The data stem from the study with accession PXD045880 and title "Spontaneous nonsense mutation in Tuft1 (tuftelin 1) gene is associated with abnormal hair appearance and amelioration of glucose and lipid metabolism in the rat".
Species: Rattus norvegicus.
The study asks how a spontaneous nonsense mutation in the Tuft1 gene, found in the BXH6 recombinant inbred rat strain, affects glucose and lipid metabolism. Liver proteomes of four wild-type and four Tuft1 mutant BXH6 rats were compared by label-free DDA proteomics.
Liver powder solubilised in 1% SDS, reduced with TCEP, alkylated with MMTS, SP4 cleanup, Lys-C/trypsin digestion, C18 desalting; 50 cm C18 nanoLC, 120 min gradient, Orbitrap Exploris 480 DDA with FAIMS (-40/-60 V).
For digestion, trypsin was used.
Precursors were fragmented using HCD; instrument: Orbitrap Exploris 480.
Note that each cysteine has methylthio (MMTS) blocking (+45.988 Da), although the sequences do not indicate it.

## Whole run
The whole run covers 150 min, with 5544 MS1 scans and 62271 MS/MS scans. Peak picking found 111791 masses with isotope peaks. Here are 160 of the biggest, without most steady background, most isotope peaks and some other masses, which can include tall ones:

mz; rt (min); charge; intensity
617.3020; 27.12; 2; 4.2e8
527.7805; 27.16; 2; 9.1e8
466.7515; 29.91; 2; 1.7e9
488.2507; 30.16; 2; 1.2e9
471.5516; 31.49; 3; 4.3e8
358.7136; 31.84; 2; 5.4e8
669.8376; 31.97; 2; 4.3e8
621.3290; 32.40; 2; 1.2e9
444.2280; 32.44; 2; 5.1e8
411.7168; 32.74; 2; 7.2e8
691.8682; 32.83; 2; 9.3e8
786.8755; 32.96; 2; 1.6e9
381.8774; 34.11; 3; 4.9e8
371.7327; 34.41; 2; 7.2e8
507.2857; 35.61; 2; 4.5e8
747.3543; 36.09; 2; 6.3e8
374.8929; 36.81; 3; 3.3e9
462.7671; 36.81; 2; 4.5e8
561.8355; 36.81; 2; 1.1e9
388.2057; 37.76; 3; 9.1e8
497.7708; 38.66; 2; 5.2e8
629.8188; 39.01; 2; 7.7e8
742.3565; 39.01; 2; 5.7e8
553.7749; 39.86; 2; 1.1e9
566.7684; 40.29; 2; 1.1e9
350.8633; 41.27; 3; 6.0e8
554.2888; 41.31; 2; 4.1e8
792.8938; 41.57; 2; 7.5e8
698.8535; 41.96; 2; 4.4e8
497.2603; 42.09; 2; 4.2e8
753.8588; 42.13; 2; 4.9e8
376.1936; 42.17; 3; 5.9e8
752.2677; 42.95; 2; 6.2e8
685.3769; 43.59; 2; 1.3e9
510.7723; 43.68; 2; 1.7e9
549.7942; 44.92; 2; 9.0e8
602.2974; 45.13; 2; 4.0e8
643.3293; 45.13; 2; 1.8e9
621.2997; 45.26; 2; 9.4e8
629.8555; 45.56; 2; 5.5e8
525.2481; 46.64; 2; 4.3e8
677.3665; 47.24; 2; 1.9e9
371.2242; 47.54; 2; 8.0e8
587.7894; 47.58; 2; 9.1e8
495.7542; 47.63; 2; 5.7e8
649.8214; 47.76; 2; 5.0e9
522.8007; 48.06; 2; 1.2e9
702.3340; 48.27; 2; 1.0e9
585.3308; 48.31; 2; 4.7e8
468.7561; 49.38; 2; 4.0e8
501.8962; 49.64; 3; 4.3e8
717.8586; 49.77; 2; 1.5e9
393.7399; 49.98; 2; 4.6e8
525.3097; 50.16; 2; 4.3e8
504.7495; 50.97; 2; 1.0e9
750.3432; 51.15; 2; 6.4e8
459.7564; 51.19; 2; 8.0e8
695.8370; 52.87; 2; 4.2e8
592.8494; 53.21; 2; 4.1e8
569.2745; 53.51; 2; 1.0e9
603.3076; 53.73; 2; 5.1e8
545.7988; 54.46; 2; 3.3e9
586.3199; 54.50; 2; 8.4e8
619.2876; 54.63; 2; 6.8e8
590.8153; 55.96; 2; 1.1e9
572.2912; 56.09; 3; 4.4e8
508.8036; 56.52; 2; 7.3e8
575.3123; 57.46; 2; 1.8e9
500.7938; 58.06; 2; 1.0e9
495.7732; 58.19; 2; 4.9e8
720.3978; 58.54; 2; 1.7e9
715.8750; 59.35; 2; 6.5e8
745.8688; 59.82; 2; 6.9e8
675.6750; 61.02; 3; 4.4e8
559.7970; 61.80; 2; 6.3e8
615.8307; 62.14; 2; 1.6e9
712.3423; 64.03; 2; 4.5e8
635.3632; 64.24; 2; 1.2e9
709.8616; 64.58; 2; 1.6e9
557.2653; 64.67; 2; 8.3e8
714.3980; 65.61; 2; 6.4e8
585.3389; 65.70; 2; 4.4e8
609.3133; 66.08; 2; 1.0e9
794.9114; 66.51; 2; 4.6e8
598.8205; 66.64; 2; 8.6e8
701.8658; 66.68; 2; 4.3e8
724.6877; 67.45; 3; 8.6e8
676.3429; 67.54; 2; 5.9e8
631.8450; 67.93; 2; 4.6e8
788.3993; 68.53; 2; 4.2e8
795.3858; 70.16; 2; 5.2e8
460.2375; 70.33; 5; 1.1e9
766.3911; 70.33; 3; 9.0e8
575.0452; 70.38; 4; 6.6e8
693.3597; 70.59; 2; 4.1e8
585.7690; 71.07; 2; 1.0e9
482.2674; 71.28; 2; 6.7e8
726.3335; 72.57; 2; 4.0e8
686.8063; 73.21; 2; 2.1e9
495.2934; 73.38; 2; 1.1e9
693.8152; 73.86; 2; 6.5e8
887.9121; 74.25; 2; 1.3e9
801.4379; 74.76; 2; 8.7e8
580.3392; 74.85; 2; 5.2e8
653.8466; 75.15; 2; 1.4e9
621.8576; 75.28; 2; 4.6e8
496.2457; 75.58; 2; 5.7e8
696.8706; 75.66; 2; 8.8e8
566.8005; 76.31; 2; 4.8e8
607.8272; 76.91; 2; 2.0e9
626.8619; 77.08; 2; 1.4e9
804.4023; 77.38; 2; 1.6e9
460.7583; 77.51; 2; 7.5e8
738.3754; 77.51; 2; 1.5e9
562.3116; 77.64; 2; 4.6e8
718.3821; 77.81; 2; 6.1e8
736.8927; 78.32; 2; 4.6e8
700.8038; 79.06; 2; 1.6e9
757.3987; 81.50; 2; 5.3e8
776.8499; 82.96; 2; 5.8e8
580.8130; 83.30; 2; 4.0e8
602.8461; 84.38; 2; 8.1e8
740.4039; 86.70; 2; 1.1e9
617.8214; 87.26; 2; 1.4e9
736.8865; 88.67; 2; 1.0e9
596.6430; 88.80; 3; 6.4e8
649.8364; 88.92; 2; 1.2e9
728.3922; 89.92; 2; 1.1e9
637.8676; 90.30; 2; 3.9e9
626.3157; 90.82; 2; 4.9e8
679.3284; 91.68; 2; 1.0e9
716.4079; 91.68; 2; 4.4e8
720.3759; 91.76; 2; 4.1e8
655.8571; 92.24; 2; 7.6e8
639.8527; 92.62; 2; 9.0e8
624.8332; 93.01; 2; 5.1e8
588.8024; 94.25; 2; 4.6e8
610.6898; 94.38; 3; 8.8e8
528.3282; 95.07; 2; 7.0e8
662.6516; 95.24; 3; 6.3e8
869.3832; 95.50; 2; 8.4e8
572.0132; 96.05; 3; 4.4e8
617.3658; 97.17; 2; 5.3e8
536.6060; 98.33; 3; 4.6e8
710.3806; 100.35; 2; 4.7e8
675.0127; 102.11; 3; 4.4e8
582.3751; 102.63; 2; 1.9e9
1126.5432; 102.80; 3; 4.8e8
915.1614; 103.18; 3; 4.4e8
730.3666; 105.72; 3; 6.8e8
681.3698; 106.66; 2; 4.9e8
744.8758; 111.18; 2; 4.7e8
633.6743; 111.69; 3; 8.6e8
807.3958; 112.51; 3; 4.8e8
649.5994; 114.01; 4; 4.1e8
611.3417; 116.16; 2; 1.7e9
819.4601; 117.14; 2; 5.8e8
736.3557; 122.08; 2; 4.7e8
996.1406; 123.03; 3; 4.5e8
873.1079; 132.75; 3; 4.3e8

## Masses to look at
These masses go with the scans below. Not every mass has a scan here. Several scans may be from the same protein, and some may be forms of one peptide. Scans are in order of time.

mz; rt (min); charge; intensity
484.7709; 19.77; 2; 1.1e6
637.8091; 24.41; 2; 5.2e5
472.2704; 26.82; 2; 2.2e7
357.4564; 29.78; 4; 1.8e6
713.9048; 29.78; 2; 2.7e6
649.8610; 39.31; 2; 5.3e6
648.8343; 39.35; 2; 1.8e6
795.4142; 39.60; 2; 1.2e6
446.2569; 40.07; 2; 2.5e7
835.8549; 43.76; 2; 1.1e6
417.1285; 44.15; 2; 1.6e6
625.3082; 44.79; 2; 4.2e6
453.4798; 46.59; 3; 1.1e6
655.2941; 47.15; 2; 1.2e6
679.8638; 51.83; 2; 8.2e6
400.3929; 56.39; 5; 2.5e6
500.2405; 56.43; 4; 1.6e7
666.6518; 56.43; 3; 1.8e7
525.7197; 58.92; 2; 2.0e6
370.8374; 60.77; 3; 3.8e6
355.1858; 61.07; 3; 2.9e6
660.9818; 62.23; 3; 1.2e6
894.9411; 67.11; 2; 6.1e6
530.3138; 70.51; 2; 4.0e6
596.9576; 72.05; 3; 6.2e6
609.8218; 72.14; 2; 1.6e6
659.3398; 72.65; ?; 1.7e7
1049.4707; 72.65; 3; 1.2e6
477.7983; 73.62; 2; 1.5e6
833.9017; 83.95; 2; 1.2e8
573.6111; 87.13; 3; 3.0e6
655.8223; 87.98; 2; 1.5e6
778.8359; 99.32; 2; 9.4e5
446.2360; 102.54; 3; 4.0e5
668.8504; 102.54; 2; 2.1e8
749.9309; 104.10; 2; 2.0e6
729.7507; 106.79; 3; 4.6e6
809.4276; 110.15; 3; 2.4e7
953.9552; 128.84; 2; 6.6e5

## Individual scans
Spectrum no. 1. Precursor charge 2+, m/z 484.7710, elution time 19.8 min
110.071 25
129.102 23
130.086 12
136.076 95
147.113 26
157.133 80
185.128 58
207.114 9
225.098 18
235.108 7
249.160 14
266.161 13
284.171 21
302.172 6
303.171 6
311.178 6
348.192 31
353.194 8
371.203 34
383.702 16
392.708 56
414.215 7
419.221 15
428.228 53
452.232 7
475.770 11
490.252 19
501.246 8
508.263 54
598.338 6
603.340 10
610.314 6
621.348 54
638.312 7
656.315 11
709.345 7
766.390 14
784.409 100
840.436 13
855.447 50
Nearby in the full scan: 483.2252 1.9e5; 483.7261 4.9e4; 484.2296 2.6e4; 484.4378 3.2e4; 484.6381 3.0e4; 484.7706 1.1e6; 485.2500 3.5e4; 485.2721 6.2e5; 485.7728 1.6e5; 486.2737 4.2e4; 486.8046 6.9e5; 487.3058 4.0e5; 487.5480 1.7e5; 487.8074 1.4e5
Rank 1: LAYLHSHK
Match probability: 0.99
Protein: IQ motif containing GTPase activating protein 1 (Iqgap1, A0A8I6AJK7)
Ions assigned: y1 = 147.113; y2 = 284.171; y3 = 371.203; y4 = 508.263; y5 = 621.348; y5^2+ = 311.178; y6 = 784.409; y6^2+ = 392.708; y7 = 855.447; y7^2+ = 428.228; b2 = 185.128; b3 = 348.192; b5 = 598.338; y1-H2O = 129.102; y1-NH3 = 130.086; y2-H2O = 266.161; y3-H2O = 353.194; y4-H2O = 490.252; y5-H2O = 603.340; y5-H2O^2+ = 302.172; y6-H2O^2+ = 383.702; y7-H2O^2+ = 419.221; a2 = 157.133; internal AY-CO = 207.114; internal HS = 225.098; internal AY = 235.108; internal YLH = 414.215; internal YLHS = 501.246; Imm-H = 110.071; Imm-Y = 136.076

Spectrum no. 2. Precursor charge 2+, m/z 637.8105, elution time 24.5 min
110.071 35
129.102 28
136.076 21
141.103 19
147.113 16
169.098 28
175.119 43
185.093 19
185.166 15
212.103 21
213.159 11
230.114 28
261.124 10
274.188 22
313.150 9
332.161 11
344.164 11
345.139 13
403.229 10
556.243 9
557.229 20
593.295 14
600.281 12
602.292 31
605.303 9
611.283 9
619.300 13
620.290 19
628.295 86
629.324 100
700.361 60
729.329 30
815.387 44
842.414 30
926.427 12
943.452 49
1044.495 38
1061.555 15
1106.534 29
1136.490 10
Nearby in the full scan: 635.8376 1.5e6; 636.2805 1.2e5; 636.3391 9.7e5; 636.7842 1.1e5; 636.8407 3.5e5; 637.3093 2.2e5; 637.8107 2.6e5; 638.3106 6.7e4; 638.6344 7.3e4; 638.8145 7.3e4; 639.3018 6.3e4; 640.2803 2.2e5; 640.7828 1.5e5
Rank 1: APYTIENSSHR
Match probability: 0.98
Protein: Bifunctional apoptosis regulator (Bfar, Q5PQN2)
Ions assigned: y1 = 175.119; y5 = 600.281; y6 = 729.329; y7 = 842.414; y9 = 1106.534; y10^2+ = 602.292; b2 = 169.098; b3 = 332.161; y8-NH3 = 926.427; a2 = 141.103; Imm-H = 110.071; Imm-Y = 136.076
Apparently also in the isolation window: QTTQDAPEEVR (2+, m/z 637.30): b2 = 230.114; y2 = 274.188; y3 = 403.229; y5 = 629.324; y6 = 700.361; y7 = 815.387; y8 = 943.452; y9 = 1044.495

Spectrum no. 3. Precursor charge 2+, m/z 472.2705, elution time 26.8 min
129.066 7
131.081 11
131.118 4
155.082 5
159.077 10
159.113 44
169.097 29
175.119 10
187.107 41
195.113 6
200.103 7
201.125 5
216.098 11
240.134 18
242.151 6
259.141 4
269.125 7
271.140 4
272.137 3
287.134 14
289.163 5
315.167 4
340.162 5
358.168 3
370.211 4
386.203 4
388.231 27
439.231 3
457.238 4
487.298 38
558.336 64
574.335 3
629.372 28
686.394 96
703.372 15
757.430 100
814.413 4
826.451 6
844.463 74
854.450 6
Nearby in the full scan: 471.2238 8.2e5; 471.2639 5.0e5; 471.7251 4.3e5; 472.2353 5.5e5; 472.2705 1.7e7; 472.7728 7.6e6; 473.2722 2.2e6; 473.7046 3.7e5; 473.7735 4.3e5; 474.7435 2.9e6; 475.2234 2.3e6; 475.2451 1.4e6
Rank 1: VSAGAAVVNR
Match probability: 0.99
Protein: Proteasome subunit beta type-9 (Psmb9, P28077)
Ions assigned: y1 = 175.119; y2 = 289.163; y3 = 388.231; y4 = 487.298; y5 = 558.336; y6 = 629.372; y7 = 686.394; y8 = 757.430; y9 = 844.463; b2 = 187.107; b4 = 315.167; b5 = 386.203; b6 = 457.238; y2-NH3 = 272.137; y9-H2O = 826.451; b2-H2O = 169.097; b3-H2O = 240.134; b6-H2O = 439.231; a2 = 159.113; internal AG = 129.066; internal SA-CO = 131.081; internal SA = 159.077; internal AGA = 200.103; internal SAG = 216.098; internal AAV = 242.151; internal AGAA = 271.140; internal SAGA = 287.134

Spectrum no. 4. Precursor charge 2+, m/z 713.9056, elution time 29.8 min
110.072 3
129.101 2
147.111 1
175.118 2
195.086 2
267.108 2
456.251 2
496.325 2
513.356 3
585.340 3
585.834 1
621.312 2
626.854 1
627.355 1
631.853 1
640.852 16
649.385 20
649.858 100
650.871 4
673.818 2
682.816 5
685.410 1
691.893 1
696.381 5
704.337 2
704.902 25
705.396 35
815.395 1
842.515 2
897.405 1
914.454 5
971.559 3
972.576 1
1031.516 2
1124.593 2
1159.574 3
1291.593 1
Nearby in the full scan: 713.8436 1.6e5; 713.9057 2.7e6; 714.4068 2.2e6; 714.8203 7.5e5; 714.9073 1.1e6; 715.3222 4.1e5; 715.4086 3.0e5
Rank 1: EGIREETVPLRK
Match probability: 0.99
Protein: Proteasome subunit beta type-1 (Psmb1, P18421)
Ions assigned: y1 = 147.111; y4 = 513.356; y7 = 842.515; y8 = 971.559; y11^2+ = 649.385; b4 = 456.251; b7 = 815.395; b8 = 914.454; b10 = 1124.593; b11^2+ = 640.852; y1-H2O = 129.101; y4-NH3 = 496.325; b11-H2O^2+ = 631.853; precursor-H2O^2+ = 704.902; precursor-NH3^2+ = 705.396

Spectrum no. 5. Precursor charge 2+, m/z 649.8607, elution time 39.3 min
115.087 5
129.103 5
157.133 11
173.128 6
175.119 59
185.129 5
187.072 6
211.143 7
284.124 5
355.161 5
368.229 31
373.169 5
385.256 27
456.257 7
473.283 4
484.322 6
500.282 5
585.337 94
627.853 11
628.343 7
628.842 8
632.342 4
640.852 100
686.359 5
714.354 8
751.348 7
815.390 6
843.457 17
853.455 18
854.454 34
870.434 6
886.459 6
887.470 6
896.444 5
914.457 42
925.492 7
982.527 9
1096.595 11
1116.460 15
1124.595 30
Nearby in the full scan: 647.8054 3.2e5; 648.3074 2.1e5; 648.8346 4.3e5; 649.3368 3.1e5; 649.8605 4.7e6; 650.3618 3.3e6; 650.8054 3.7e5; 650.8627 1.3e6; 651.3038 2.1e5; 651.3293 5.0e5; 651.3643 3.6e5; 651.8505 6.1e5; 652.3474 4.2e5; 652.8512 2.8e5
Relative to scan 4, this peptide measures about 128.09 Da lighter. Recurring here: scan 4's b4, b7, b8 and b10. Moved by the same mass, divided by the ion's charge: scan 4's y8 to 843.457 (y7 here), y11^2+ to 585.337 (y10^2+ here).
Rank 1: EGIREETVPLR
Match probability: 0.99
Protein: Proteasome subunit beta type-1 (Psmb1, P18421)
Ions assigned: y1 = 175.119; y3 = 385.256; y4 = 484.322; y7 = 843.457; y8^2+ = 500.282; y10^2+ = 585.337; b2 = 187.072; b4 = 456.257; b7 = 815.390; b8 = 914.457; b10 = 1124.595; y3-NH3 = 368.229; y8-NH3 = 982.527; b8-H2O = 896.444; a8 = 886.459; a10 = 1096.595; precursor-H2O^2+ = 640.852; internal PL = 211.143; a8 M+1 = 887.470

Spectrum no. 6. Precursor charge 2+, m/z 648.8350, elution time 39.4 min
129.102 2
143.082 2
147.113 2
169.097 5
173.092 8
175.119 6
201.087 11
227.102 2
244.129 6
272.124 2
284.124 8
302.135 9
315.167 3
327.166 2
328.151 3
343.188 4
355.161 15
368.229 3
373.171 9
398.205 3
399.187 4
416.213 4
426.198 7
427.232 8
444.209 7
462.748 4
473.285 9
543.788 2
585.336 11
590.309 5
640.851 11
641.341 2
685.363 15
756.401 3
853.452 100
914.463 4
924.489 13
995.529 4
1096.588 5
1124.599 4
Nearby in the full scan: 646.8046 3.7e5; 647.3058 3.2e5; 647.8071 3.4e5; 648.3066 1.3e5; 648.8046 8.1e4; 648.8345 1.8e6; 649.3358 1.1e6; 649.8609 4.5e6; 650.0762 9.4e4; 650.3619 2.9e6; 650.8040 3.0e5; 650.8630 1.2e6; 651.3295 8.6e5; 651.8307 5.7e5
Rank 1: AETAAPAPDGLAGR
Match probability: 0.99
Protein: Protein C-mannosyl-transferase DPY19L1 (Dpy19l1, D4AD75)
Ions assigned: y1 = 175.119; y5 = 473.285; y7 = 685.363; y7^2+ = 343.188; y8 = 756.401; y9 = 853.452; y9^2+ = 427.232; y10 = 924.489; y10^2+ = 462.748; y11 = 995.529; y12 = 1096.588; b2 = 201.087; b3 = 302.135; b4 = 373.171; b5 = 444.209; b3-H2O = 284.124; b4-H2O = 355.161; b5-H2O = 426.198; a2 = 173.092; a5 = 416.213; internal AA = 143.082; internal AP = 169.097; internal TAA = 244.129

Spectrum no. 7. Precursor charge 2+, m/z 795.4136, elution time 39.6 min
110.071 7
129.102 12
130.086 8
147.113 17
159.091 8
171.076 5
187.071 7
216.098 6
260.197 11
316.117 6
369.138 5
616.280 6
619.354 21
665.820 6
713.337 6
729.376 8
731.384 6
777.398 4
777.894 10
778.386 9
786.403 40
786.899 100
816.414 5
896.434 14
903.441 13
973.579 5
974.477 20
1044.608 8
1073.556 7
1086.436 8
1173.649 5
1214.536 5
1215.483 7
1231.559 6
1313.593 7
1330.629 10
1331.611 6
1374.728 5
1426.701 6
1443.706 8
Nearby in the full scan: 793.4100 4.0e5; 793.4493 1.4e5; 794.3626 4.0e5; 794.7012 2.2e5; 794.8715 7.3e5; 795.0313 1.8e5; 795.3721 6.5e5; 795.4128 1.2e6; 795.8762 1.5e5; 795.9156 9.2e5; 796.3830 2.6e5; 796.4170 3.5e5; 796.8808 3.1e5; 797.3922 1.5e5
Rank 1: QSNSEASLREEVLK
Match probability: 0.99
Protein: Programmed cell death 6-interacting protein (Pdcd6ip, Q9QZA2)
Ions assigned: y1 = 147.113; y2 = 260.197; y8 = 973.579; y9 = 1044.608; y10 = 1173.649; y12 = 1374.728; y13^2+ = 731.384; b2 = 216.098; b11 = 1231.559; b11^2+ = 616.280; b12 = 1330.629; b12^2+ = 665.820; b13 = 1443.706; y1-H2O = 129.102; y1-NH3 = 130.086; b11-NH3 = 1214.536; b12-NH3 = 1313.593; b13-NH3 = 1426.701; precursor-H2O^2+ = 786.403; precursor-NH3^2+ = 786.899

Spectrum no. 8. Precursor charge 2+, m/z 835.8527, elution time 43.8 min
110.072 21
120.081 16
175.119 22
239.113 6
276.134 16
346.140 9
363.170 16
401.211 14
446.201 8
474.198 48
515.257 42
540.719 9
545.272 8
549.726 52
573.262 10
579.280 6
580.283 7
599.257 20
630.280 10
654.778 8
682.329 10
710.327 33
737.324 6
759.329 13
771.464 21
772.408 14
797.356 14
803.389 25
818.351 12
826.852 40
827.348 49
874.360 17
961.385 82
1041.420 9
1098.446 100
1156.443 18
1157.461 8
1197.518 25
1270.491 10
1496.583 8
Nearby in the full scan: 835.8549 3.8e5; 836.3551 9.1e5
Rank 1: (pyro)-QSFQVHSDEDNPER
Match probability: 0.99
Protein: LYR motif-containing protein 9 (Lyrm9, B2RZD7)
Ions assigned: y1 = 175.119; y3 = 401.211; y4 = 515.257; y5 = 630.280; y6 = 759.329; y7 = 874.360; y8 = 961.385; y9 = 1098.446; y9^2+ = 549.726; y10 = 1197.518; y10^2+ = 599.257; b3 = 346.140; b4 = 474.198; b5 = 573.262; b6 = 710.327; b7 = 797.356; b9 = 1041.420; b10 = 1156.443; b11 = 1270.491; b13 = 1496.583; y9-H2O^2+ = 540.719; y11-NH3^2+ = 654.778; a4 = 446.201; a5 = 545.272; a6 = 682.329; precursor-H2O^2+ = 826.852; precursor-NH3^2+ = 827.348; internal FQ = 276.134; Imm-H = 110.072; Imm-F = 120.081

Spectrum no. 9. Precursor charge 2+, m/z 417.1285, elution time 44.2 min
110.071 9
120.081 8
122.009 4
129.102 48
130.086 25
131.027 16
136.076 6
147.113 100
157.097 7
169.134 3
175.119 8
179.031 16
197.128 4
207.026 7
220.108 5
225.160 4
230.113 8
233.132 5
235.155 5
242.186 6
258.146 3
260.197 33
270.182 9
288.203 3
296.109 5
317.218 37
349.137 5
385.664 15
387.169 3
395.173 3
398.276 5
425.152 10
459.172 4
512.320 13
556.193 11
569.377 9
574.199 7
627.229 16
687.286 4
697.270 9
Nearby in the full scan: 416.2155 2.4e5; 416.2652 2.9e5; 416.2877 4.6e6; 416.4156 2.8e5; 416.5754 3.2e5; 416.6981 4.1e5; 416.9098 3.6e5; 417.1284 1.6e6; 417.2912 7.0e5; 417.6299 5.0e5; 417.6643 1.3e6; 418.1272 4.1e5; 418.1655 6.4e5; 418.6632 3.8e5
Rank 1: GCAMCEK
Match probability: 0.95
Protein: N(4)-(Beta-N-acetylglucosaminyl)-L-asparaginase (Aga, P30919)
Ions assigned: y1 = 147.113; y3 = 425.152; y4 = 556.193; y5 = 627.229; b2 = 207.026; y1-H2O = 129.102; y1-NH3 = 130.086; y2-H2O = 258.146; a2 = 179.031

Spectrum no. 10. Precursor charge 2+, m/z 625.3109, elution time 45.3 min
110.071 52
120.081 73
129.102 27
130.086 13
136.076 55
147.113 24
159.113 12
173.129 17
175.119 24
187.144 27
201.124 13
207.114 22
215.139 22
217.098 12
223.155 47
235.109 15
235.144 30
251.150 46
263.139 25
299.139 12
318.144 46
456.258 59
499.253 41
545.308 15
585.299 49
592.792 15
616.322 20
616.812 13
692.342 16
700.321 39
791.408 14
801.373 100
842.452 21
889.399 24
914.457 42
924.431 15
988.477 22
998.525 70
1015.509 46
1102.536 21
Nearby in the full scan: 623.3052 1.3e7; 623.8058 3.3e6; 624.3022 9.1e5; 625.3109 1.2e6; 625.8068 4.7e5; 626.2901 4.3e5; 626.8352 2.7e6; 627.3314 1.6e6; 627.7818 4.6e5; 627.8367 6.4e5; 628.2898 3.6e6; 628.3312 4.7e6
Rank 1: FSTLTDEPSPR
Match probability: 0.99
Protein: GTPase activating protein and VPS9 domains 1 (Gapvd1, D4A022)
Ions assigned: y1 = 175.119; y4 = 456.258; y5 = 585.299; y6 = 700.321; y7 = 801.373; y8 = 914.457; y9 = 1015.509; y10 = 1102.536; b2 = 235.109; y9-H2O^2+ = 499.253; b2-H2O = 217.098; b3-H2O = 318.144; a2 = 207.114; internal TL-CO = 187.144; internal TL = 215.139; Imm-F = 120.081

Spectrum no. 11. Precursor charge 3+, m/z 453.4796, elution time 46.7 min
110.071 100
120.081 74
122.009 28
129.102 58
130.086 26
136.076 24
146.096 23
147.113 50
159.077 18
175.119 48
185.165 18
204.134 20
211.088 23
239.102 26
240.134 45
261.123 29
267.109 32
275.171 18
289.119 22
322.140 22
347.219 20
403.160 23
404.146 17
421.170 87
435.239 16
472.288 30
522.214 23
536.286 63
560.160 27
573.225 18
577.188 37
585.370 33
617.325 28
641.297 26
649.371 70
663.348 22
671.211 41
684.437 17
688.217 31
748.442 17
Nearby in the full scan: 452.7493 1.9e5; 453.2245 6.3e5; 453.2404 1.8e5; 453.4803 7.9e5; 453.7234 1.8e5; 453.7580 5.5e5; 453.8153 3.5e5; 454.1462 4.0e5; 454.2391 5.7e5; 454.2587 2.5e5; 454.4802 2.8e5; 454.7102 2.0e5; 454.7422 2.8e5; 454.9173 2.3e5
Rank 1: HESCGQCTPCR
Match probability: 0.99
Protein: NADH dehydrogenase [ubiquinone] flavoprotein 1, mitochondrial (Ndufv1, A0A8I6ALF5)
Ions assigned: y1 = 175.119; y3 = 421.170; y3^2+ = 211.088; y4 = 522.214; y5 = 671.211; b2 = 267.109; b5 = 560.160; b6 = 688.217; y3-H2O = 403.160; y3-NH3 = 404.146; Imm-H = 110.071

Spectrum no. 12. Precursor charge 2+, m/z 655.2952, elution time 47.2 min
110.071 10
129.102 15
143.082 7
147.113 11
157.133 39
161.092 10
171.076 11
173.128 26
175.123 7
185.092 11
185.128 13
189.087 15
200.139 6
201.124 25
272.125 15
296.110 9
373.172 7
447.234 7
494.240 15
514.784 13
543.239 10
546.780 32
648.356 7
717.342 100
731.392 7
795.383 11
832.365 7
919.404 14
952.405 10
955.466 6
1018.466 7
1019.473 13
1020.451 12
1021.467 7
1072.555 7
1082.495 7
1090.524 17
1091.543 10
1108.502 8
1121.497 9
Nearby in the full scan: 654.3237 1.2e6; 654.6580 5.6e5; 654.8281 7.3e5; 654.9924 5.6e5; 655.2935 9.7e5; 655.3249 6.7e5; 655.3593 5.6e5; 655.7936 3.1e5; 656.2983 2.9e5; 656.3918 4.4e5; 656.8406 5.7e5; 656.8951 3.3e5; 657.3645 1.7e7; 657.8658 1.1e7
Rank 1: STTTSDPPNICK
Match probability: 0.99
Protein: Proline-rich coiled-coil 2C (Prrc2c, A0ABK0LXS5)
Ions assigned: y1 = 147.113; y2 = 296.110; y6 = 717.342; y7 = 832.365; y8 = 919.404; y9 = 1020.451; y10 = 1121.497; b2 = 189.087; y1-H2O = 129.102; b2-H2O = 171.076; b3-H2O = 272.125; b4-H2O = 373.172; a2 = 161.092

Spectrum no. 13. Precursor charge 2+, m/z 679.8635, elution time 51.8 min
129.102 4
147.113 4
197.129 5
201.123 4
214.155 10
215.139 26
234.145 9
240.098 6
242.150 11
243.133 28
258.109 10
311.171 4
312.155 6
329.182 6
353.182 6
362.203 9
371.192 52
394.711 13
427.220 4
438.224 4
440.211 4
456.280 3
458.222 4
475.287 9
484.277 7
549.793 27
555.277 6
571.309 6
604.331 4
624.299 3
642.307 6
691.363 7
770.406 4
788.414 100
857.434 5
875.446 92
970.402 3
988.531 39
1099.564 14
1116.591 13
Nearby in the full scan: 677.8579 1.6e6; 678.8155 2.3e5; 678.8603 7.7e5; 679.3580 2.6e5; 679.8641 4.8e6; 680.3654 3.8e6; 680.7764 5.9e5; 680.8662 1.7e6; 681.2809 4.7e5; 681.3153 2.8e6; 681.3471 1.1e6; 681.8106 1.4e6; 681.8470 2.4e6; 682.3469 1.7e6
Rank 1: LEQLSPSELQSK
Match probability: 0.99
Protein: Selenoprotein O (Selenoo, B2GVA1)
Ions assigned: y1 = 147.113; y2 = 234.145; y3 = 362.203; y4 = 475.287; y5 = 604.331; y6 = 691.363; y7 = 788.414; y7^2+ = 394.711; y8 = 875.446; y8^2+ = 438.224; y9 = 988.531; y10 = 1116.591; b2 = 243.133; b3 = 371.192; b4 = 484.277; b5 = 571.309; y1-H2O = 129.102; y7-H2O = 770.406; y8-H2O = 857.434; y10-NH3 = 1099.564; y10-H2O^2+ = 549.793; b3-H2O = 353.182; a2 = 215.139; a4 = 456.280; internal LS = 201.123; internal QL-CO = 214.155; internal EQ-H2O = 240.098; internal QL = 242.150; internal EQ = 258.109; internal QLS-H2O = 311.171; internal QLS = 329.182; internal PSEL = 427.220; internal EQLS = 458.222; internal PSELQ = 555.277; internal PSELQS = 642.307

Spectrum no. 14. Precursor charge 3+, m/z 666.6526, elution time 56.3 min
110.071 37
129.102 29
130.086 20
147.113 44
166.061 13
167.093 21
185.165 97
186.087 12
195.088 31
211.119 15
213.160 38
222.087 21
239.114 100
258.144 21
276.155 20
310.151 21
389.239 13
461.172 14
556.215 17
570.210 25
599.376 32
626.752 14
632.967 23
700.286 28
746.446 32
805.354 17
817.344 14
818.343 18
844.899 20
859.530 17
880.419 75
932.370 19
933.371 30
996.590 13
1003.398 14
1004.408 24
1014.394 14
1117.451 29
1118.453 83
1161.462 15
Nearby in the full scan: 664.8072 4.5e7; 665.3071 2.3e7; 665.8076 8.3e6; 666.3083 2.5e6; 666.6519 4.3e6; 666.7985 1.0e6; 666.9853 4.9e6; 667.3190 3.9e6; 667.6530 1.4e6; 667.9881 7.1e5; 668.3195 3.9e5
Rank 1: THACYEHNHIFPLLEK
Match probability: 0.99
Protein: Phenylalanine-4-hydroxylase (Pah, P04176)
Ions assigned: y1 = 147.113; y2 = 276.155; y3 = 389.239; y5 = 599.376; y6 = 746.446; y7 = 859.530; y8 = 996.590; y13^2+ = 844.899; y14^2+ = 880.419; y15^3+ = 632.967; b2 = 239.114; b3 = 310.151; b9^2+ = 570.210; b10^2+ = 626.752; b11^2+ = 700.286; b13^2+ = 805.354; y1-H2O = 129.102; y1-NH3 = 130.086; y2-H2O = 258.144; a2 = 211.119; Imm-H = 110.071

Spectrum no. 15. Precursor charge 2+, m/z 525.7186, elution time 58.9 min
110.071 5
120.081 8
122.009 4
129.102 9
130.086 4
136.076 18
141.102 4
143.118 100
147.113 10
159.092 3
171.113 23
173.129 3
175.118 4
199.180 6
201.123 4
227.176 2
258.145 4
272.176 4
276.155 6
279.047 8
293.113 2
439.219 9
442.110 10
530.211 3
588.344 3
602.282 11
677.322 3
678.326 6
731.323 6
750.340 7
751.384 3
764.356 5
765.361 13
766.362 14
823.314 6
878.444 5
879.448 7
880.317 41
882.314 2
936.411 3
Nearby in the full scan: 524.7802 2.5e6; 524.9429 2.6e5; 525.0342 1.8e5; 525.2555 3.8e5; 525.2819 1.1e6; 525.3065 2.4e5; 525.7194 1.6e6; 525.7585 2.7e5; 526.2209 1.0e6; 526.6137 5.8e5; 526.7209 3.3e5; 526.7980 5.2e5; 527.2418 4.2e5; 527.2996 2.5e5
Rank 1: GICEYYEK
Match probability: 0.99
Protein: Protein SGT1 homolog (Sugt1, B0BN85)
Ions assigned: y1 = 147.113; y2 = 276.155; y3 = 439.219; y4 = 602.282; y5 = 731.323; y6 = 880.317; b2 = 171.113; y1-H2O = 129.102; y1-NH3 = 130.086; y2-H2O = 258.145; a2 = 143.118; internal CE = 279.047; internal EY = 293.113; internal CEY = 442.110; Imm-Y = 136.076

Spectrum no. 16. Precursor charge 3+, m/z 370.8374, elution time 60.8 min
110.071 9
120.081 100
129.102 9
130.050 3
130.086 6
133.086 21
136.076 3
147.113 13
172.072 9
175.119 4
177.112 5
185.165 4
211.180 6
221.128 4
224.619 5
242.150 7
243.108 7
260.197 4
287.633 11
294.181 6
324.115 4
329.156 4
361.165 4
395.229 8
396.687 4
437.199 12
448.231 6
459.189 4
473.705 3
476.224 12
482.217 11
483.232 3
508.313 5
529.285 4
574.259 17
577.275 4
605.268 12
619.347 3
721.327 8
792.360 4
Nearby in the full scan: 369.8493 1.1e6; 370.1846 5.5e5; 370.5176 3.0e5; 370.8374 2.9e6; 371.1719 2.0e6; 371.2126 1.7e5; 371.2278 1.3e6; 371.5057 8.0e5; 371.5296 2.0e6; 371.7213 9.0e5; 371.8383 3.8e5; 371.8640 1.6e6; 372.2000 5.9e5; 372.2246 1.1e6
Rank 1: FGNAFHLCR
Match probability: 0.99
Protein: Pre-mRNA-processing-splicing factor 8 (Prpf8, G3V6H2)
Ions assigned: y1 = 175.119; y2 = 324.115; y3 = 437.199; y4 = 574.259; y4^2+ = 287.633; y5 = 721.327; y5^2+ = 361.165; y6 = 792.360; y6^2+ = 396.687; y8^2+ = 482.217; y8-NH3^2+ = 473.705; internal GN = 172.072; internal GNA = 243.108; Imm-H = 110.071; Imm-F = 120.081
Apparently also in the isolation window: DRGFELTFK (3+, m/z 371.53): y1 = 147.113; y2 = 294.181; b3 = 329.156; y3 = 395.229; b4 = 476.224; y4 = 508.313; b5 = 605.268

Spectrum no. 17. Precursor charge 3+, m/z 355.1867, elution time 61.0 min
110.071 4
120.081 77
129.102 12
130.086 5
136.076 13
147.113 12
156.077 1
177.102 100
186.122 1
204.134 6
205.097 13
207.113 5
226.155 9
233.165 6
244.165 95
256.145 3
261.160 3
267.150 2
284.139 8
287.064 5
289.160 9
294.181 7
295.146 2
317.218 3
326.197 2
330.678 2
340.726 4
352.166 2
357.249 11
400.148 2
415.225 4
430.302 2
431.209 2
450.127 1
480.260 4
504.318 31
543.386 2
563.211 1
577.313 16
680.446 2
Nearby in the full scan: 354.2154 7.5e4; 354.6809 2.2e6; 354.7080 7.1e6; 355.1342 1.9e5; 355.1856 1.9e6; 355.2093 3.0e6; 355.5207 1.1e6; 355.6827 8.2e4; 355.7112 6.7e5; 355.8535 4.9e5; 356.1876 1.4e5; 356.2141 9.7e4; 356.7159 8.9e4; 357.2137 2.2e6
Rank 1: AYCHILLGK
Match probability: 0.90
Protein: Protein SGT1 homolog (Sugt1, B0BN85)
Ions assigned: y1 = 147.113; y2 = 204.134; y3 = 317.218; y4 = 430.302; y5 = 543.386; y6 = 680.446; y6^2+ = 340.726; y7^2+ = 415.225; y1-H2O = 129.102; y1-NH3 = 130.086; y2-H2O = 186.122; a2 = 207.113; Imm-H = 110.071; Imm-Y = 136.076

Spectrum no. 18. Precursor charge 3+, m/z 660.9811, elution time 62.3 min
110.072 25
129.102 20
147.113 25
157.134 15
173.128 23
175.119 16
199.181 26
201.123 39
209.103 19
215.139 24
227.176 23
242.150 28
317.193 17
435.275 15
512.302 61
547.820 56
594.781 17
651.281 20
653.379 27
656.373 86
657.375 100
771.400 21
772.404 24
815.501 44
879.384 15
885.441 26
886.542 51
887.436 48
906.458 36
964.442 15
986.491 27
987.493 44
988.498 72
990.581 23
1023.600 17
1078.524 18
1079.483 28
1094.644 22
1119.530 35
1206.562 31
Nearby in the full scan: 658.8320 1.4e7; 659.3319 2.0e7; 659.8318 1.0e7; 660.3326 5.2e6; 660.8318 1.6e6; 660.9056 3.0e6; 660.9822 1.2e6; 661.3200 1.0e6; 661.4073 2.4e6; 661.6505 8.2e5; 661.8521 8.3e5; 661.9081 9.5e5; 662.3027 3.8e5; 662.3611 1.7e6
Rank 1: GAVTGHEECVDALLQHGAK
Match probability: 0.60
Protein: Ankyrin repeat domain 28 (Ankrd28, A0A8I6APS9), if the peptide is right
Ions assigned: y1 = 147.113; y6 = 653.379; y1-H2O = 129.102; y2-NH3 = 201.123; Imm-H = 110.072

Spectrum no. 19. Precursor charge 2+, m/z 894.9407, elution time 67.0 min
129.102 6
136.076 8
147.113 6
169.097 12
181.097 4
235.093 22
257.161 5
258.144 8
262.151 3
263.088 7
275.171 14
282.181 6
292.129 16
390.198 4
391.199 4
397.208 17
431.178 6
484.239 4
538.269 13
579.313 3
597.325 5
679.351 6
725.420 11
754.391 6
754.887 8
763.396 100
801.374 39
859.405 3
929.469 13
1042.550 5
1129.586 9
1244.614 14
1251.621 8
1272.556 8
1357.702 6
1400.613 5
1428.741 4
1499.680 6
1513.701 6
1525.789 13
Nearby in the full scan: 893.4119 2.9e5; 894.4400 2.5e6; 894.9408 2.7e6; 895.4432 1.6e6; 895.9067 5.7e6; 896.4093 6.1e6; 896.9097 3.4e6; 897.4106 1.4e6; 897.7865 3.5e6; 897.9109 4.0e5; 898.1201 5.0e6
Rank 1: CIPALDSLKPANEDQK via the M+1 peak
Match probability: 0.90
Ions assigned: y1 = 147.113; y2 = 275.171; y3 = 390.198; y7 = 801.374; y8 = 929.469; y9 = 1042.550; y10 = 1129.586; y11 = 1244.614; y12 = 1357.702; y12^2+ = 679.351; y13 = 1428.741; y14 = 1525.789; y14^2+ = 763.396; b2 = 263.088; b4 = 431.178; b8 = 859.405; b14 = 1513.701; y1-H2O = 129.102; y2-H2O = 257.161; y2-NH3 = 258.144; y14-H2O^2+ = 754.391; y14-NH3^2+ = 754.887; b12-H2O = 1251.621; a2 = 235.093; internal PA = 169.097; internal IPA = 282.181; internal PALD = 397.208; internal PALDS = 484.239; internal PALDSL = 597.325

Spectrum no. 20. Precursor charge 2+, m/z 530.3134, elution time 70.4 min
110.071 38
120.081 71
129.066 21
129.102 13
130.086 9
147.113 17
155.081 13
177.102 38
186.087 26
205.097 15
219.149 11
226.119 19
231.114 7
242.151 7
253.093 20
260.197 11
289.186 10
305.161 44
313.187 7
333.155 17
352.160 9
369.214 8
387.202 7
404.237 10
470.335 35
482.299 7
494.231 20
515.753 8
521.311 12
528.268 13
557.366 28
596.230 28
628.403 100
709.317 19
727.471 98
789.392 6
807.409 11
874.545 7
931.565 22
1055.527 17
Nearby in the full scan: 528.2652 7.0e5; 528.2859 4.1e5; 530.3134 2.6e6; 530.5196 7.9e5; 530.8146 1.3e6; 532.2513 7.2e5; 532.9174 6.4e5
Rank 1: GAGFVASPLLK
Match probability: 0.99
Protein: Arylsulfatase B (Arsb, P50430)
Ions assigned: y1 = 147.113; y2 = 260.197; y4 = 470.335; y5 = 557.366; y6 = 628.403; y7 = 727.471; y8 = 874.545; y9 = 931.565; b2 = 129.066; b3 = 186.087; b4 = 333.155; y1-H2O = 129.102; y1-NH3 = 130.086; a4 = 305.161; precursor-H2O^2+ = 521.311; internal GF-CO = 177.102; internal GF = 205.097; internal ASPL = 369.214; Imm-F = 120.081

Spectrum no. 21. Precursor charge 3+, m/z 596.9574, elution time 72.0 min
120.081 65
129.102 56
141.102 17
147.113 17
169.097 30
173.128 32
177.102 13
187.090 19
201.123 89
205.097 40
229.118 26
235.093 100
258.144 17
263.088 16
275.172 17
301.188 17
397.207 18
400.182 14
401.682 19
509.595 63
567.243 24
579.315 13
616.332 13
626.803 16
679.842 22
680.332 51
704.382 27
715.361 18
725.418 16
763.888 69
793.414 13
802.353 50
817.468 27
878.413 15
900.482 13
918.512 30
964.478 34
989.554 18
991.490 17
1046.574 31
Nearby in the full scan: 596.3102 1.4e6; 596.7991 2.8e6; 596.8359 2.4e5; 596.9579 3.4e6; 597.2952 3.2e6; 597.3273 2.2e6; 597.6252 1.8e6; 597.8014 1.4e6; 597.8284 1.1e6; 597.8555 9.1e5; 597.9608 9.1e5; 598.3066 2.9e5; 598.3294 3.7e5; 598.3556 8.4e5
Rank 1: CIPALDSLKPADEDQK
Match probability: 0.90
Protein: 60 kDa heat shock protein, mitochondrial (Hspd1, P63039) (or a close relative)
Ions assigned: y1 = 147.113; y2 = 275.172; y7 = 802.353; y7^2+ = 401.682; y12^2+ = 679.842; y13^2+ = 715.361; y14^2+ = 763.888; y14^3+ = 509.595; b2 = 263.088; y1-H2O = 129.102; y2-NH3 = 258.144; y3-NH3^2+ = 187.090; b12-H2O^2+ = 626.803; a2 = 235.093; internal PALD = 397.207
Apparently also in the isolation window: FGATLEIVTDK (2+, m/z 597.33): b2 = 205.097; y6 = 704.382; y7 = 817.468; y8 = 918.512; y9 = 989.554; y10 = 1046.574

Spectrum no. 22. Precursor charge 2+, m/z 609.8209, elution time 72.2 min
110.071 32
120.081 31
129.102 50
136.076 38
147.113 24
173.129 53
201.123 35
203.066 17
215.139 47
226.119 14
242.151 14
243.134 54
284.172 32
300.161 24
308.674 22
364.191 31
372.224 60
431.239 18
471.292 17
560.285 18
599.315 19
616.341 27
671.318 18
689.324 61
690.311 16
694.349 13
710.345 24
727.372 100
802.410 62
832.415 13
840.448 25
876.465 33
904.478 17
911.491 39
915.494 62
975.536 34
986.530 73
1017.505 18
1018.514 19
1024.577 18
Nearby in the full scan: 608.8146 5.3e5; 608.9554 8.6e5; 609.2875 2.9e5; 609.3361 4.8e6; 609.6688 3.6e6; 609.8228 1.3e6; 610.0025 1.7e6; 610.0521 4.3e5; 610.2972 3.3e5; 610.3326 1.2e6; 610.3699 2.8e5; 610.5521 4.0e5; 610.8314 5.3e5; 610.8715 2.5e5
Rank 1: TVNPFLADVDK
Match probability: 0.90
Protein: Cytoskeleton-associated protein 5 (Ckap5, A0A8I6ALB1)
Ions assigned: y1 = 147.113; y8 = 904.478; y9 = 1018.514; b2 = 201.123; y1-H2O = 129.102; a2 = 173.129; Imm-F = 120.081

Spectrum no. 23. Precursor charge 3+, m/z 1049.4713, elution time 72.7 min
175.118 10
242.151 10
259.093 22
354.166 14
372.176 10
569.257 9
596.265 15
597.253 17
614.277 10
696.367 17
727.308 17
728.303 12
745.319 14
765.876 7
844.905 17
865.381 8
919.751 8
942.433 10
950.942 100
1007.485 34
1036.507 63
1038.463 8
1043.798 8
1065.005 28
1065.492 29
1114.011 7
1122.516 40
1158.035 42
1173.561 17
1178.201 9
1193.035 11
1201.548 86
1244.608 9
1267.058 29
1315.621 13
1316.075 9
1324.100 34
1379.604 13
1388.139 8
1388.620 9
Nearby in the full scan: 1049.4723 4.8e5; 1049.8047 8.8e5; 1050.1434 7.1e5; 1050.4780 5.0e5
Rank 1: EELQNMSADDLPDSASQAAHPQDSALSYR
Match probability: 0.99
Protein: GTPase activating protein and VPS9 domains 1 (Gapvd1, D4A022)
Ions assigned: y1 = 175.118; y6 = 696.367; y9 = 1036.507; y10 = 1173.561; y11 = 1244.608; y12 = 1315.621; y14^2+ = 765.876; y16^2+ = 844.905; y18^2+ = 950.942; y19^2+ = 1007.485; y20^2+ = 1065.005; y21^2+ = 1122.516; y22^2+ = 1158.035; y23^2+ = 1201.548; y24^2+ = 1267.058; y25^2+ = 1324.100; y26^2+ = 1388.139; b2 = 259.093; b3 = 372.176; b5 = 614.277; b6 = 745.319; y18-NH3^2+ = 942.433; y21-NH3^2+ = 1114.011; y23-NH3^2+ = 1193.035; y26-NH3^2+ = 1379.604; b3-H2O = 354.166; b5-H2O = 596.265; b5-NH3 = 597.253; b6-H2O = 727.308; b6-NH3 = 728.303; precursor-NH3^3+ = 1043.798; internal LQ = 242.151

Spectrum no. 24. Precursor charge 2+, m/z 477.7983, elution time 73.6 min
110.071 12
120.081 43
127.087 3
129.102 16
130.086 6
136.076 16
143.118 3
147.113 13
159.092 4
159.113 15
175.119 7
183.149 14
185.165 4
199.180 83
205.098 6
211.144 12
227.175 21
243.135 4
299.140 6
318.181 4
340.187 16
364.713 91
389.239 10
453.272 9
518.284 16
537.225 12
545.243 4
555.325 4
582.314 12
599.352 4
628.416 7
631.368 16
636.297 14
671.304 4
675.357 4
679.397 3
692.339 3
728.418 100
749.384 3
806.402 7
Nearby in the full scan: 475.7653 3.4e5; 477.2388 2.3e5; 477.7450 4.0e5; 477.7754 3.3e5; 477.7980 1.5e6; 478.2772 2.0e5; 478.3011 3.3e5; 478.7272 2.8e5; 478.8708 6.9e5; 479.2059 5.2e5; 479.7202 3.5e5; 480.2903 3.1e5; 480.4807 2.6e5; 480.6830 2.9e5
Rank 1: LLPLELEK
Match probability: 0.98
Protein: Phenylalanine-4-hydroxylase (Pah, P04176)
Ions assigned: y1 = 147.113; y3 = 389.239; y4 = 518.284; y5 = 631.368; y6 = 728.418; y6^2+ = 364.713; b2 = 227.175; y1-H2O = 129.102; y1-NH3 = 130.086; a2 = 199.180; internal LP-CO = 183.149; internal LP = 211.144; internal LE = 243.135; internal PLE = 340.187; internal LPLE = 453.272; internal PLELE = 582.314
Apparently also in the isolation window: FGLVCVNR (2+, m/z 477.24): y1 = 175.119; b2 = 205.098; b3 = 318.181; y4 = 537.225; y5 = 636.297; y6 = 749.384; y7 = 806.402

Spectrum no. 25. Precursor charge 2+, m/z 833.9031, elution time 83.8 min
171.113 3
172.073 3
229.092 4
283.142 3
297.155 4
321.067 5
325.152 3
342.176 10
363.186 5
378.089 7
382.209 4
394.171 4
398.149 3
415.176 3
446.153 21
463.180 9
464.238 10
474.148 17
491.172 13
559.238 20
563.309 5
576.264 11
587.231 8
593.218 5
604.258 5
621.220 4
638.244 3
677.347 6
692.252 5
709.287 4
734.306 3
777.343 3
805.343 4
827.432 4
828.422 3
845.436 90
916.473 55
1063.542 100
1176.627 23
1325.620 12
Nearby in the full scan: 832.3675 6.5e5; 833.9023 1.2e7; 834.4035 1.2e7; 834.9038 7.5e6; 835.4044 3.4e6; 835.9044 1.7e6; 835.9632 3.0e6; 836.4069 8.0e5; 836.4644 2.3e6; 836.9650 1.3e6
Rank 1: LGGNCIFAPANVTSEK
Match probability: 0.99
Protein: 3-hydroxyacyl-CoA dehydrogenase type-2 (Hsd17b10, O70351)
Ions assigned: y3 = 363.186; y4 = 464.238; y5 = 563.309; y6 = 677.347; y8 = 845.436; y9 = 916.473; y10 = 1063.542; y11 = 1176.627; y12 = 1325.620; b2 = 171.113; b4 = 342.176; b5 = 491.172; b6 = 604.258; y8-H2O = 827.432; b4-NH3 = 325.152; b5-NH3 = 474.148; b6-NH3 = 587.231; b7-NH3 = 734.306; b8-NH3 = 805.343; a5 = 463.180; a6 = 576.264; internal GN = 172.073; internal GGN = 229.092; internal PAN = 283.142; internal GNC = 321.067; internal GGNC = 378.089; internal PANV = 382.209

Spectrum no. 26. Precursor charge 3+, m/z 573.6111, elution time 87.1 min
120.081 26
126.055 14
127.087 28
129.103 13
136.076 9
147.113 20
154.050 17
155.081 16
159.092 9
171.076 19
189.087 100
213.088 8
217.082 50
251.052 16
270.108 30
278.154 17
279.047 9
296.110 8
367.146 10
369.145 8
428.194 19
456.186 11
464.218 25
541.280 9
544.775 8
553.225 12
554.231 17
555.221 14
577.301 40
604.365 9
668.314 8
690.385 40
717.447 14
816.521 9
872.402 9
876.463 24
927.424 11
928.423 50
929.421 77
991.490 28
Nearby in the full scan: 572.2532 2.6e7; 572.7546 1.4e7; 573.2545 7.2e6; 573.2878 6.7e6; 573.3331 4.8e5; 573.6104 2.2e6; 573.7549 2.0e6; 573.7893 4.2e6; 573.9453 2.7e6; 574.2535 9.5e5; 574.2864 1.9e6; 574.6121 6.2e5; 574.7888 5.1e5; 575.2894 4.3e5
Rank 1: CEFQDAYVLLSEKK
Match probability: 0.90
Protein: 60 kDa heat shock protein, mitochondrial (Hspd1, P63039)
Ions assigned: y1 = 147.113; y5 = 604.365; y6 = 717.447; y7 = 816.521; b2 = 279.047; y1-H2O = 129.103; a2 = 251.052; Imm-F = 120.081; Imm-Y = 136.076
Apparently also in the isolation window: GPDWILGEMK (2+, m/z 573.29): b2 = 155.081; b3 = 270.108; y2 = 278.154; b4 = 456.186; y4 = 464.218; y5 = 577.301; y6 = 690.385; y7 = 876.463; y8 = 991.490

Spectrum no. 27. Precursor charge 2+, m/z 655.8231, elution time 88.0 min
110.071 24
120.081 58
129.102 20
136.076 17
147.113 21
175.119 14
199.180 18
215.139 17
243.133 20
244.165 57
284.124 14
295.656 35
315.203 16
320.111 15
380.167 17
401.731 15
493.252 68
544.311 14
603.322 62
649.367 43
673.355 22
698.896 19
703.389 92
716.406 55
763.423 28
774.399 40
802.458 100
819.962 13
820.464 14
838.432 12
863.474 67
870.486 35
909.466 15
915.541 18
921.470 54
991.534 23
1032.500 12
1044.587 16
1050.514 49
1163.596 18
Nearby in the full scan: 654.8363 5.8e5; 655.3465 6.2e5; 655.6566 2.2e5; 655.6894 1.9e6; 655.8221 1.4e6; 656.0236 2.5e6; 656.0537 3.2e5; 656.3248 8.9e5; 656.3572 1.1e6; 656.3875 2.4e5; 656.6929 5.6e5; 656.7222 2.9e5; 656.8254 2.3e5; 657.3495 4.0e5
Rank 1: CGLQFLGNVASR
Match probability: 0.90
Protein: Ataxin-10 (Atxn10, Q9ER24)
Ions assigned: y1 = 175.119; y6 = 603.322; y7 = 716.406; y8 = 863.474; y9 = 991.534; b3 = 320.111; Imm-F = 120.081

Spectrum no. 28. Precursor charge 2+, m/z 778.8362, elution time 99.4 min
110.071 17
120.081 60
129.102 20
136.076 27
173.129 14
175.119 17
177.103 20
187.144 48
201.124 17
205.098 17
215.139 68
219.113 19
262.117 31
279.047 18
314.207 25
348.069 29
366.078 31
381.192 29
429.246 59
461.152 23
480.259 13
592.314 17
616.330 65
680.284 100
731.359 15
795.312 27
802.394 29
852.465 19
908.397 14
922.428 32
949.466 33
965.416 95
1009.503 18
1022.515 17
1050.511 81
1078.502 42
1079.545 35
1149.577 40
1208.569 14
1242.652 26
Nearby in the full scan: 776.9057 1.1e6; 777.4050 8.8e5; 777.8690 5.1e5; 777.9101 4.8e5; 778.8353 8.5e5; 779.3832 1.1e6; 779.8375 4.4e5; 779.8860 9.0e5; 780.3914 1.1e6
Rank 1: CESLLGLDPATCSR
Match probability: 0.99
Protein: Fam91a1 protein (Fam91a1, B2RYP3)
Ions assigned: y1 = 175.119; y6 = 680.284; y7 = 795.312; y8 = 908.397; y9 = 965.416; y10 = 1078.502; b2 = 279.047; b3 = 366.078; b3-H2O = 348.069; b4-H2O = 461.152; internal SLL = 314.207

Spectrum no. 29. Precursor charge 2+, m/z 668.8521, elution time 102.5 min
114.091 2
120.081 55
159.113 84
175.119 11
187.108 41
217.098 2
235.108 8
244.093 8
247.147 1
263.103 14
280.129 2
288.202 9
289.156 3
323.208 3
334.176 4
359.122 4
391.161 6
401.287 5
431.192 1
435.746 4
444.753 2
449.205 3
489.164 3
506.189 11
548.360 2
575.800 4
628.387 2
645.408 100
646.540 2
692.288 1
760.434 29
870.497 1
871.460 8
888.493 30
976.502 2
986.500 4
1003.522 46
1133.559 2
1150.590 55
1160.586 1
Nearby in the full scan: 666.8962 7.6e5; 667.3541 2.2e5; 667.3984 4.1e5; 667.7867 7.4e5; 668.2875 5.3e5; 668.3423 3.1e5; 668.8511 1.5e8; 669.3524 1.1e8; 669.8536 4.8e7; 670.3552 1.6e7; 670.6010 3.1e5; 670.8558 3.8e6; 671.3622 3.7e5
Rank 1: SVFDQDPFLLR
Match probability: 0.99
Protein: UDP-glucuronosyltransferase 1A1 (Ugt1a1, Q64550)
Ions assigned: y1 = 175.119; y2 = 288.202; y3 = 401.287; y4 = 548.360; y5 = 645.408; y5^2+ = 323.208; y6 = 760.434; y7 = 888.493; y7^2+ = 444.753; y8 = 1003.522; y9 = 1150.590; y9^2+ = 575.800; b2 = 187.108; b3 = 334.176; b4 = 449.205; b6 = 692.288; y5-NH3 = 628.387; y7-NH3 = 871.460; y7-H2O^2+ = 435.746; y8-NH3 = 986.500; y9-NH3 = 1133.559; b4-H2O = 431.192; a2 = 159.113; internal FD-CO = 235.108; internal DQ = 244.093; internal FD = 263.103; internal DQD = 359.122; internal FDQ = 391.161; internal FDQD = 506.189; Imm-F = 120.081

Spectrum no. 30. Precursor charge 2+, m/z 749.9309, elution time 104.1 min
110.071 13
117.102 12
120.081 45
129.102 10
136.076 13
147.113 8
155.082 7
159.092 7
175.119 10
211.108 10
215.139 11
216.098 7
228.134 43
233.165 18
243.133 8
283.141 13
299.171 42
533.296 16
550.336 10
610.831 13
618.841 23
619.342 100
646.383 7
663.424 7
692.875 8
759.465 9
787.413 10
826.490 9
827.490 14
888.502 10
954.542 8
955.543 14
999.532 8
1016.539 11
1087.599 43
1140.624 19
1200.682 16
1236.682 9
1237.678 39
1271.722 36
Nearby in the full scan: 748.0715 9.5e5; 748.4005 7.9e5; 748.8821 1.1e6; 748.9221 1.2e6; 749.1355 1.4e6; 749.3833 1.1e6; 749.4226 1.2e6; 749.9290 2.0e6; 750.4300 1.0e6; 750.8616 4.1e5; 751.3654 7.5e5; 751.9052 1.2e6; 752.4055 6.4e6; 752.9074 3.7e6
Rank 1: VQAIAQELLDLTGK
Match probability: 0.99
Protein: Albumin superfamily member 1 (Albfm1, F7FAY5)
Ions assigned: y1 = 147.113; y5 = 533.296; y6 = 646.383; y7 = 759.465; y8 = 888.502; y10 = 1087.599; y11 = 1200.682; y12 = 1271.722; b2 = 228.134; b3 = 299.171; y1-H2O = 129.102; y9-NH3 = 999.532; b2-NH3 = 211.108

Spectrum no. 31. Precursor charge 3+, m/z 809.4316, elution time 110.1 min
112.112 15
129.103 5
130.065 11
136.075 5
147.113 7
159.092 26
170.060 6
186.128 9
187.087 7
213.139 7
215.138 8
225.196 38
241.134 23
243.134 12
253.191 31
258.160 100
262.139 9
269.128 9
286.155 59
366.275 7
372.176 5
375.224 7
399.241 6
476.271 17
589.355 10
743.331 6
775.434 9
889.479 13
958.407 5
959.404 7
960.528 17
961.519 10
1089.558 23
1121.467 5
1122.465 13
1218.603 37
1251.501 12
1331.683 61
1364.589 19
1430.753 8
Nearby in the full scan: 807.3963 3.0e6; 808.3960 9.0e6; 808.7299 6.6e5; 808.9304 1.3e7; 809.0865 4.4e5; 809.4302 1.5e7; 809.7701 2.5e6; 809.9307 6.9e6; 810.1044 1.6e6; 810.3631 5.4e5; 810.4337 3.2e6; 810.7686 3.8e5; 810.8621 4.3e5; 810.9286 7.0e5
Rank 1: unassigned

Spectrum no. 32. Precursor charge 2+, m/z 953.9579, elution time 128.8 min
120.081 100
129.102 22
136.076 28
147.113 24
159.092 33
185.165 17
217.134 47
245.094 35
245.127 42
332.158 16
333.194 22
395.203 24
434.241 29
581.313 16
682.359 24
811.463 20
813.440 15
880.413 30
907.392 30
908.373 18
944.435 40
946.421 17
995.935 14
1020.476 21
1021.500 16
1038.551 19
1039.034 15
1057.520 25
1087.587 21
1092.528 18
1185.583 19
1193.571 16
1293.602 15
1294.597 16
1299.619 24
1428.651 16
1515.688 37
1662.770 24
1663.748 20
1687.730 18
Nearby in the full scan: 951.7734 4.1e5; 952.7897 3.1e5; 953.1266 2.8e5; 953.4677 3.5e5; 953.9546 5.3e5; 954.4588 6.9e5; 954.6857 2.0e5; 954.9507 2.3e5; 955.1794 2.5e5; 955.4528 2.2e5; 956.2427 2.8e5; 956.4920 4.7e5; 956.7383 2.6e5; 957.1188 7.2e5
Rank 1: FPFSENQICLTFTWK
Match probability: 0.90
Protein: Programmed cell death 6-interacting protein (Pdcd6ip, Q9QZA2)
Ions assigned: y1 = 147.113; y2 = 333.194; y3 = 434.241; y4 = 581.313; y5 = 682.359; y7 = 944.435; y8 = 1057.520; y9 = 1185.583; y10 = 1299.619; y11 = 1428.651; y12 = 1515.688; y13 = 1662.770; y14^2+ = 880.413; b2 = 245.127; y1-H2O = 129.102; b8-NH3 = 946.421; a2 = 217.134; Imm-F = 120.081; Imm-W = 159.092

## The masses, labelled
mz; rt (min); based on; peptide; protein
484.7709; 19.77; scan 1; LAYLHSHK; Iqgap1
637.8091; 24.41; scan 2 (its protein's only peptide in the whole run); APYTIENSSHR; Bfar (rests on one peptide)
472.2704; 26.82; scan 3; VSAGAAVVNR; Psmb9
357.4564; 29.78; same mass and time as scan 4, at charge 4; EGIREETVPLRK; Psmb1
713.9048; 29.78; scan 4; EGIREETVPLRK; Psmb1
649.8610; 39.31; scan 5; EGIREETVPLR; Psmb1
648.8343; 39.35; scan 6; AETAAPAPDGLAGR; Dpy19l1
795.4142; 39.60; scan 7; QSNSEASLREEVLK; Pdcd6ip
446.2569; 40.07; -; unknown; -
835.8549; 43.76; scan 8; (pyro)-QSFQVHSDEDNPER; Lyrm9
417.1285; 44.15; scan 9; GCAMCEK; Aga
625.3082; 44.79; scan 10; FSTLTDEPSPR; Gapvd1
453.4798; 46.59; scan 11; HESCGQCTPCR; Ndufv1
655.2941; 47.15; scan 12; STTTSDPPNICK; Prrc2c
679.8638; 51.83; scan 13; LEQLSPSELQSK; Selenoo
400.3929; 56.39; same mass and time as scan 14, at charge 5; THACYEHNHIFPLLEK; Pah
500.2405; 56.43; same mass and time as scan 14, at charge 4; THACYEHNHIFPLLEK; Pah
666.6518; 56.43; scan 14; THACYEHNHIFPLLEK; Pah
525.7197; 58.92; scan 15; GICEYYEK; Sugt1
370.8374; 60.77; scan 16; FGNAFHLCR; Prpf8
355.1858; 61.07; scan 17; AYCHILLGK; Sugt1
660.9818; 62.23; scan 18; GAVTGHEECVDALLQHGAK (uncertain); Ankrd28, if the peptide is right
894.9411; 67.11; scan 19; CIPALDSLKPANEDQK via the M+1 peak; -
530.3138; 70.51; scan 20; GAGFVASPLLK; Arsb
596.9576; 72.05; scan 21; CIPALDSLKPADEDQK; Hspd1 (or a close relative)
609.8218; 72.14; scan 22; TVNPFLADVDK; Ckap5
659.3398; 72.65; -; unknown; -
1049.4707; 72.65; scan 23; EELQNMSADDLPDSASQAAHPQDSALSYR; Gapvd1
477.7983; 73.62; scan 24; LLPLELEK; Pah
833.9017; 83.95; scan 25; LGGNCIFAPANVTSEK; Hsd17b10
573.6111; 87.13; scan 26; CEFQDAYVLLSEKK; Hspd1
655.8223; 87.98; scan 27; CGLQFLGNVASR; Atxn10
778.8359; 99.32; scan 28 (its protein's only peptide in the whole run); CESLLGLDPATCSR; Fam91a1 (rests on one peptide)
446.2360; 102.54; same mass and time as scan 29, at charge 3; SVFDQDPFLLR; Ugt1a1
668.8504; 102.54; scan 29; SVFDQDPFLLR; Ugt1a1
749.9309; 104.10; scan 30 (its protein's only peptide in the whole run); VQAIAQELLDLTGK; Albfm1 (rests on one peptide)
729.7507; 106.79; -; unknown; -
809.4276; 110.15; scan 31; unknown; -
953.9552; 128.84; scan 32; FPFSENQICLTFTWK; Pdcd6ip

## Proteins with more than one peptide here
- Scans 4 and 5: 2 peptides of Proteasome subunit beta type-1 (Psmb1, P18421). These scans cover residues 228-239 of its 240 residues.
- Scans 7 and 32: 2 peptides of Programmed cell death 6-interacting protein (Pdcd6ip, Q9QZA2). These scans cover residues 82-96 and 646-659 of its 873 residues.
- Scans 10 and 23: 2 peptides of GTPase activating protein and VPS9 domains 1 (Gapvd1, D4A022). These scans cover residues 1009-1019 and 1069-1097 of its 1457 residues.
- Scans 14 and 24: 2 peptides of Phenylalanine-4-hydroxylase (Pah, P04176). These scans cover residues 200-215 and 364-371 of its 453 residues.
- Scans 15 and 17: 2 peptides of Protein SGT1 homolog (Sugt1, B0BN85). These scans cover residues 52-60 and 86-93 of its 336 residues.
- Scans 21 and 26: 2 peptides of 60 kDa heat shock protein, mitochondrial (Hspd1, P63039). These scans cover residues 237-250 and 447-462 of its 573 residues. 1 of the peptides could also come from a close relative.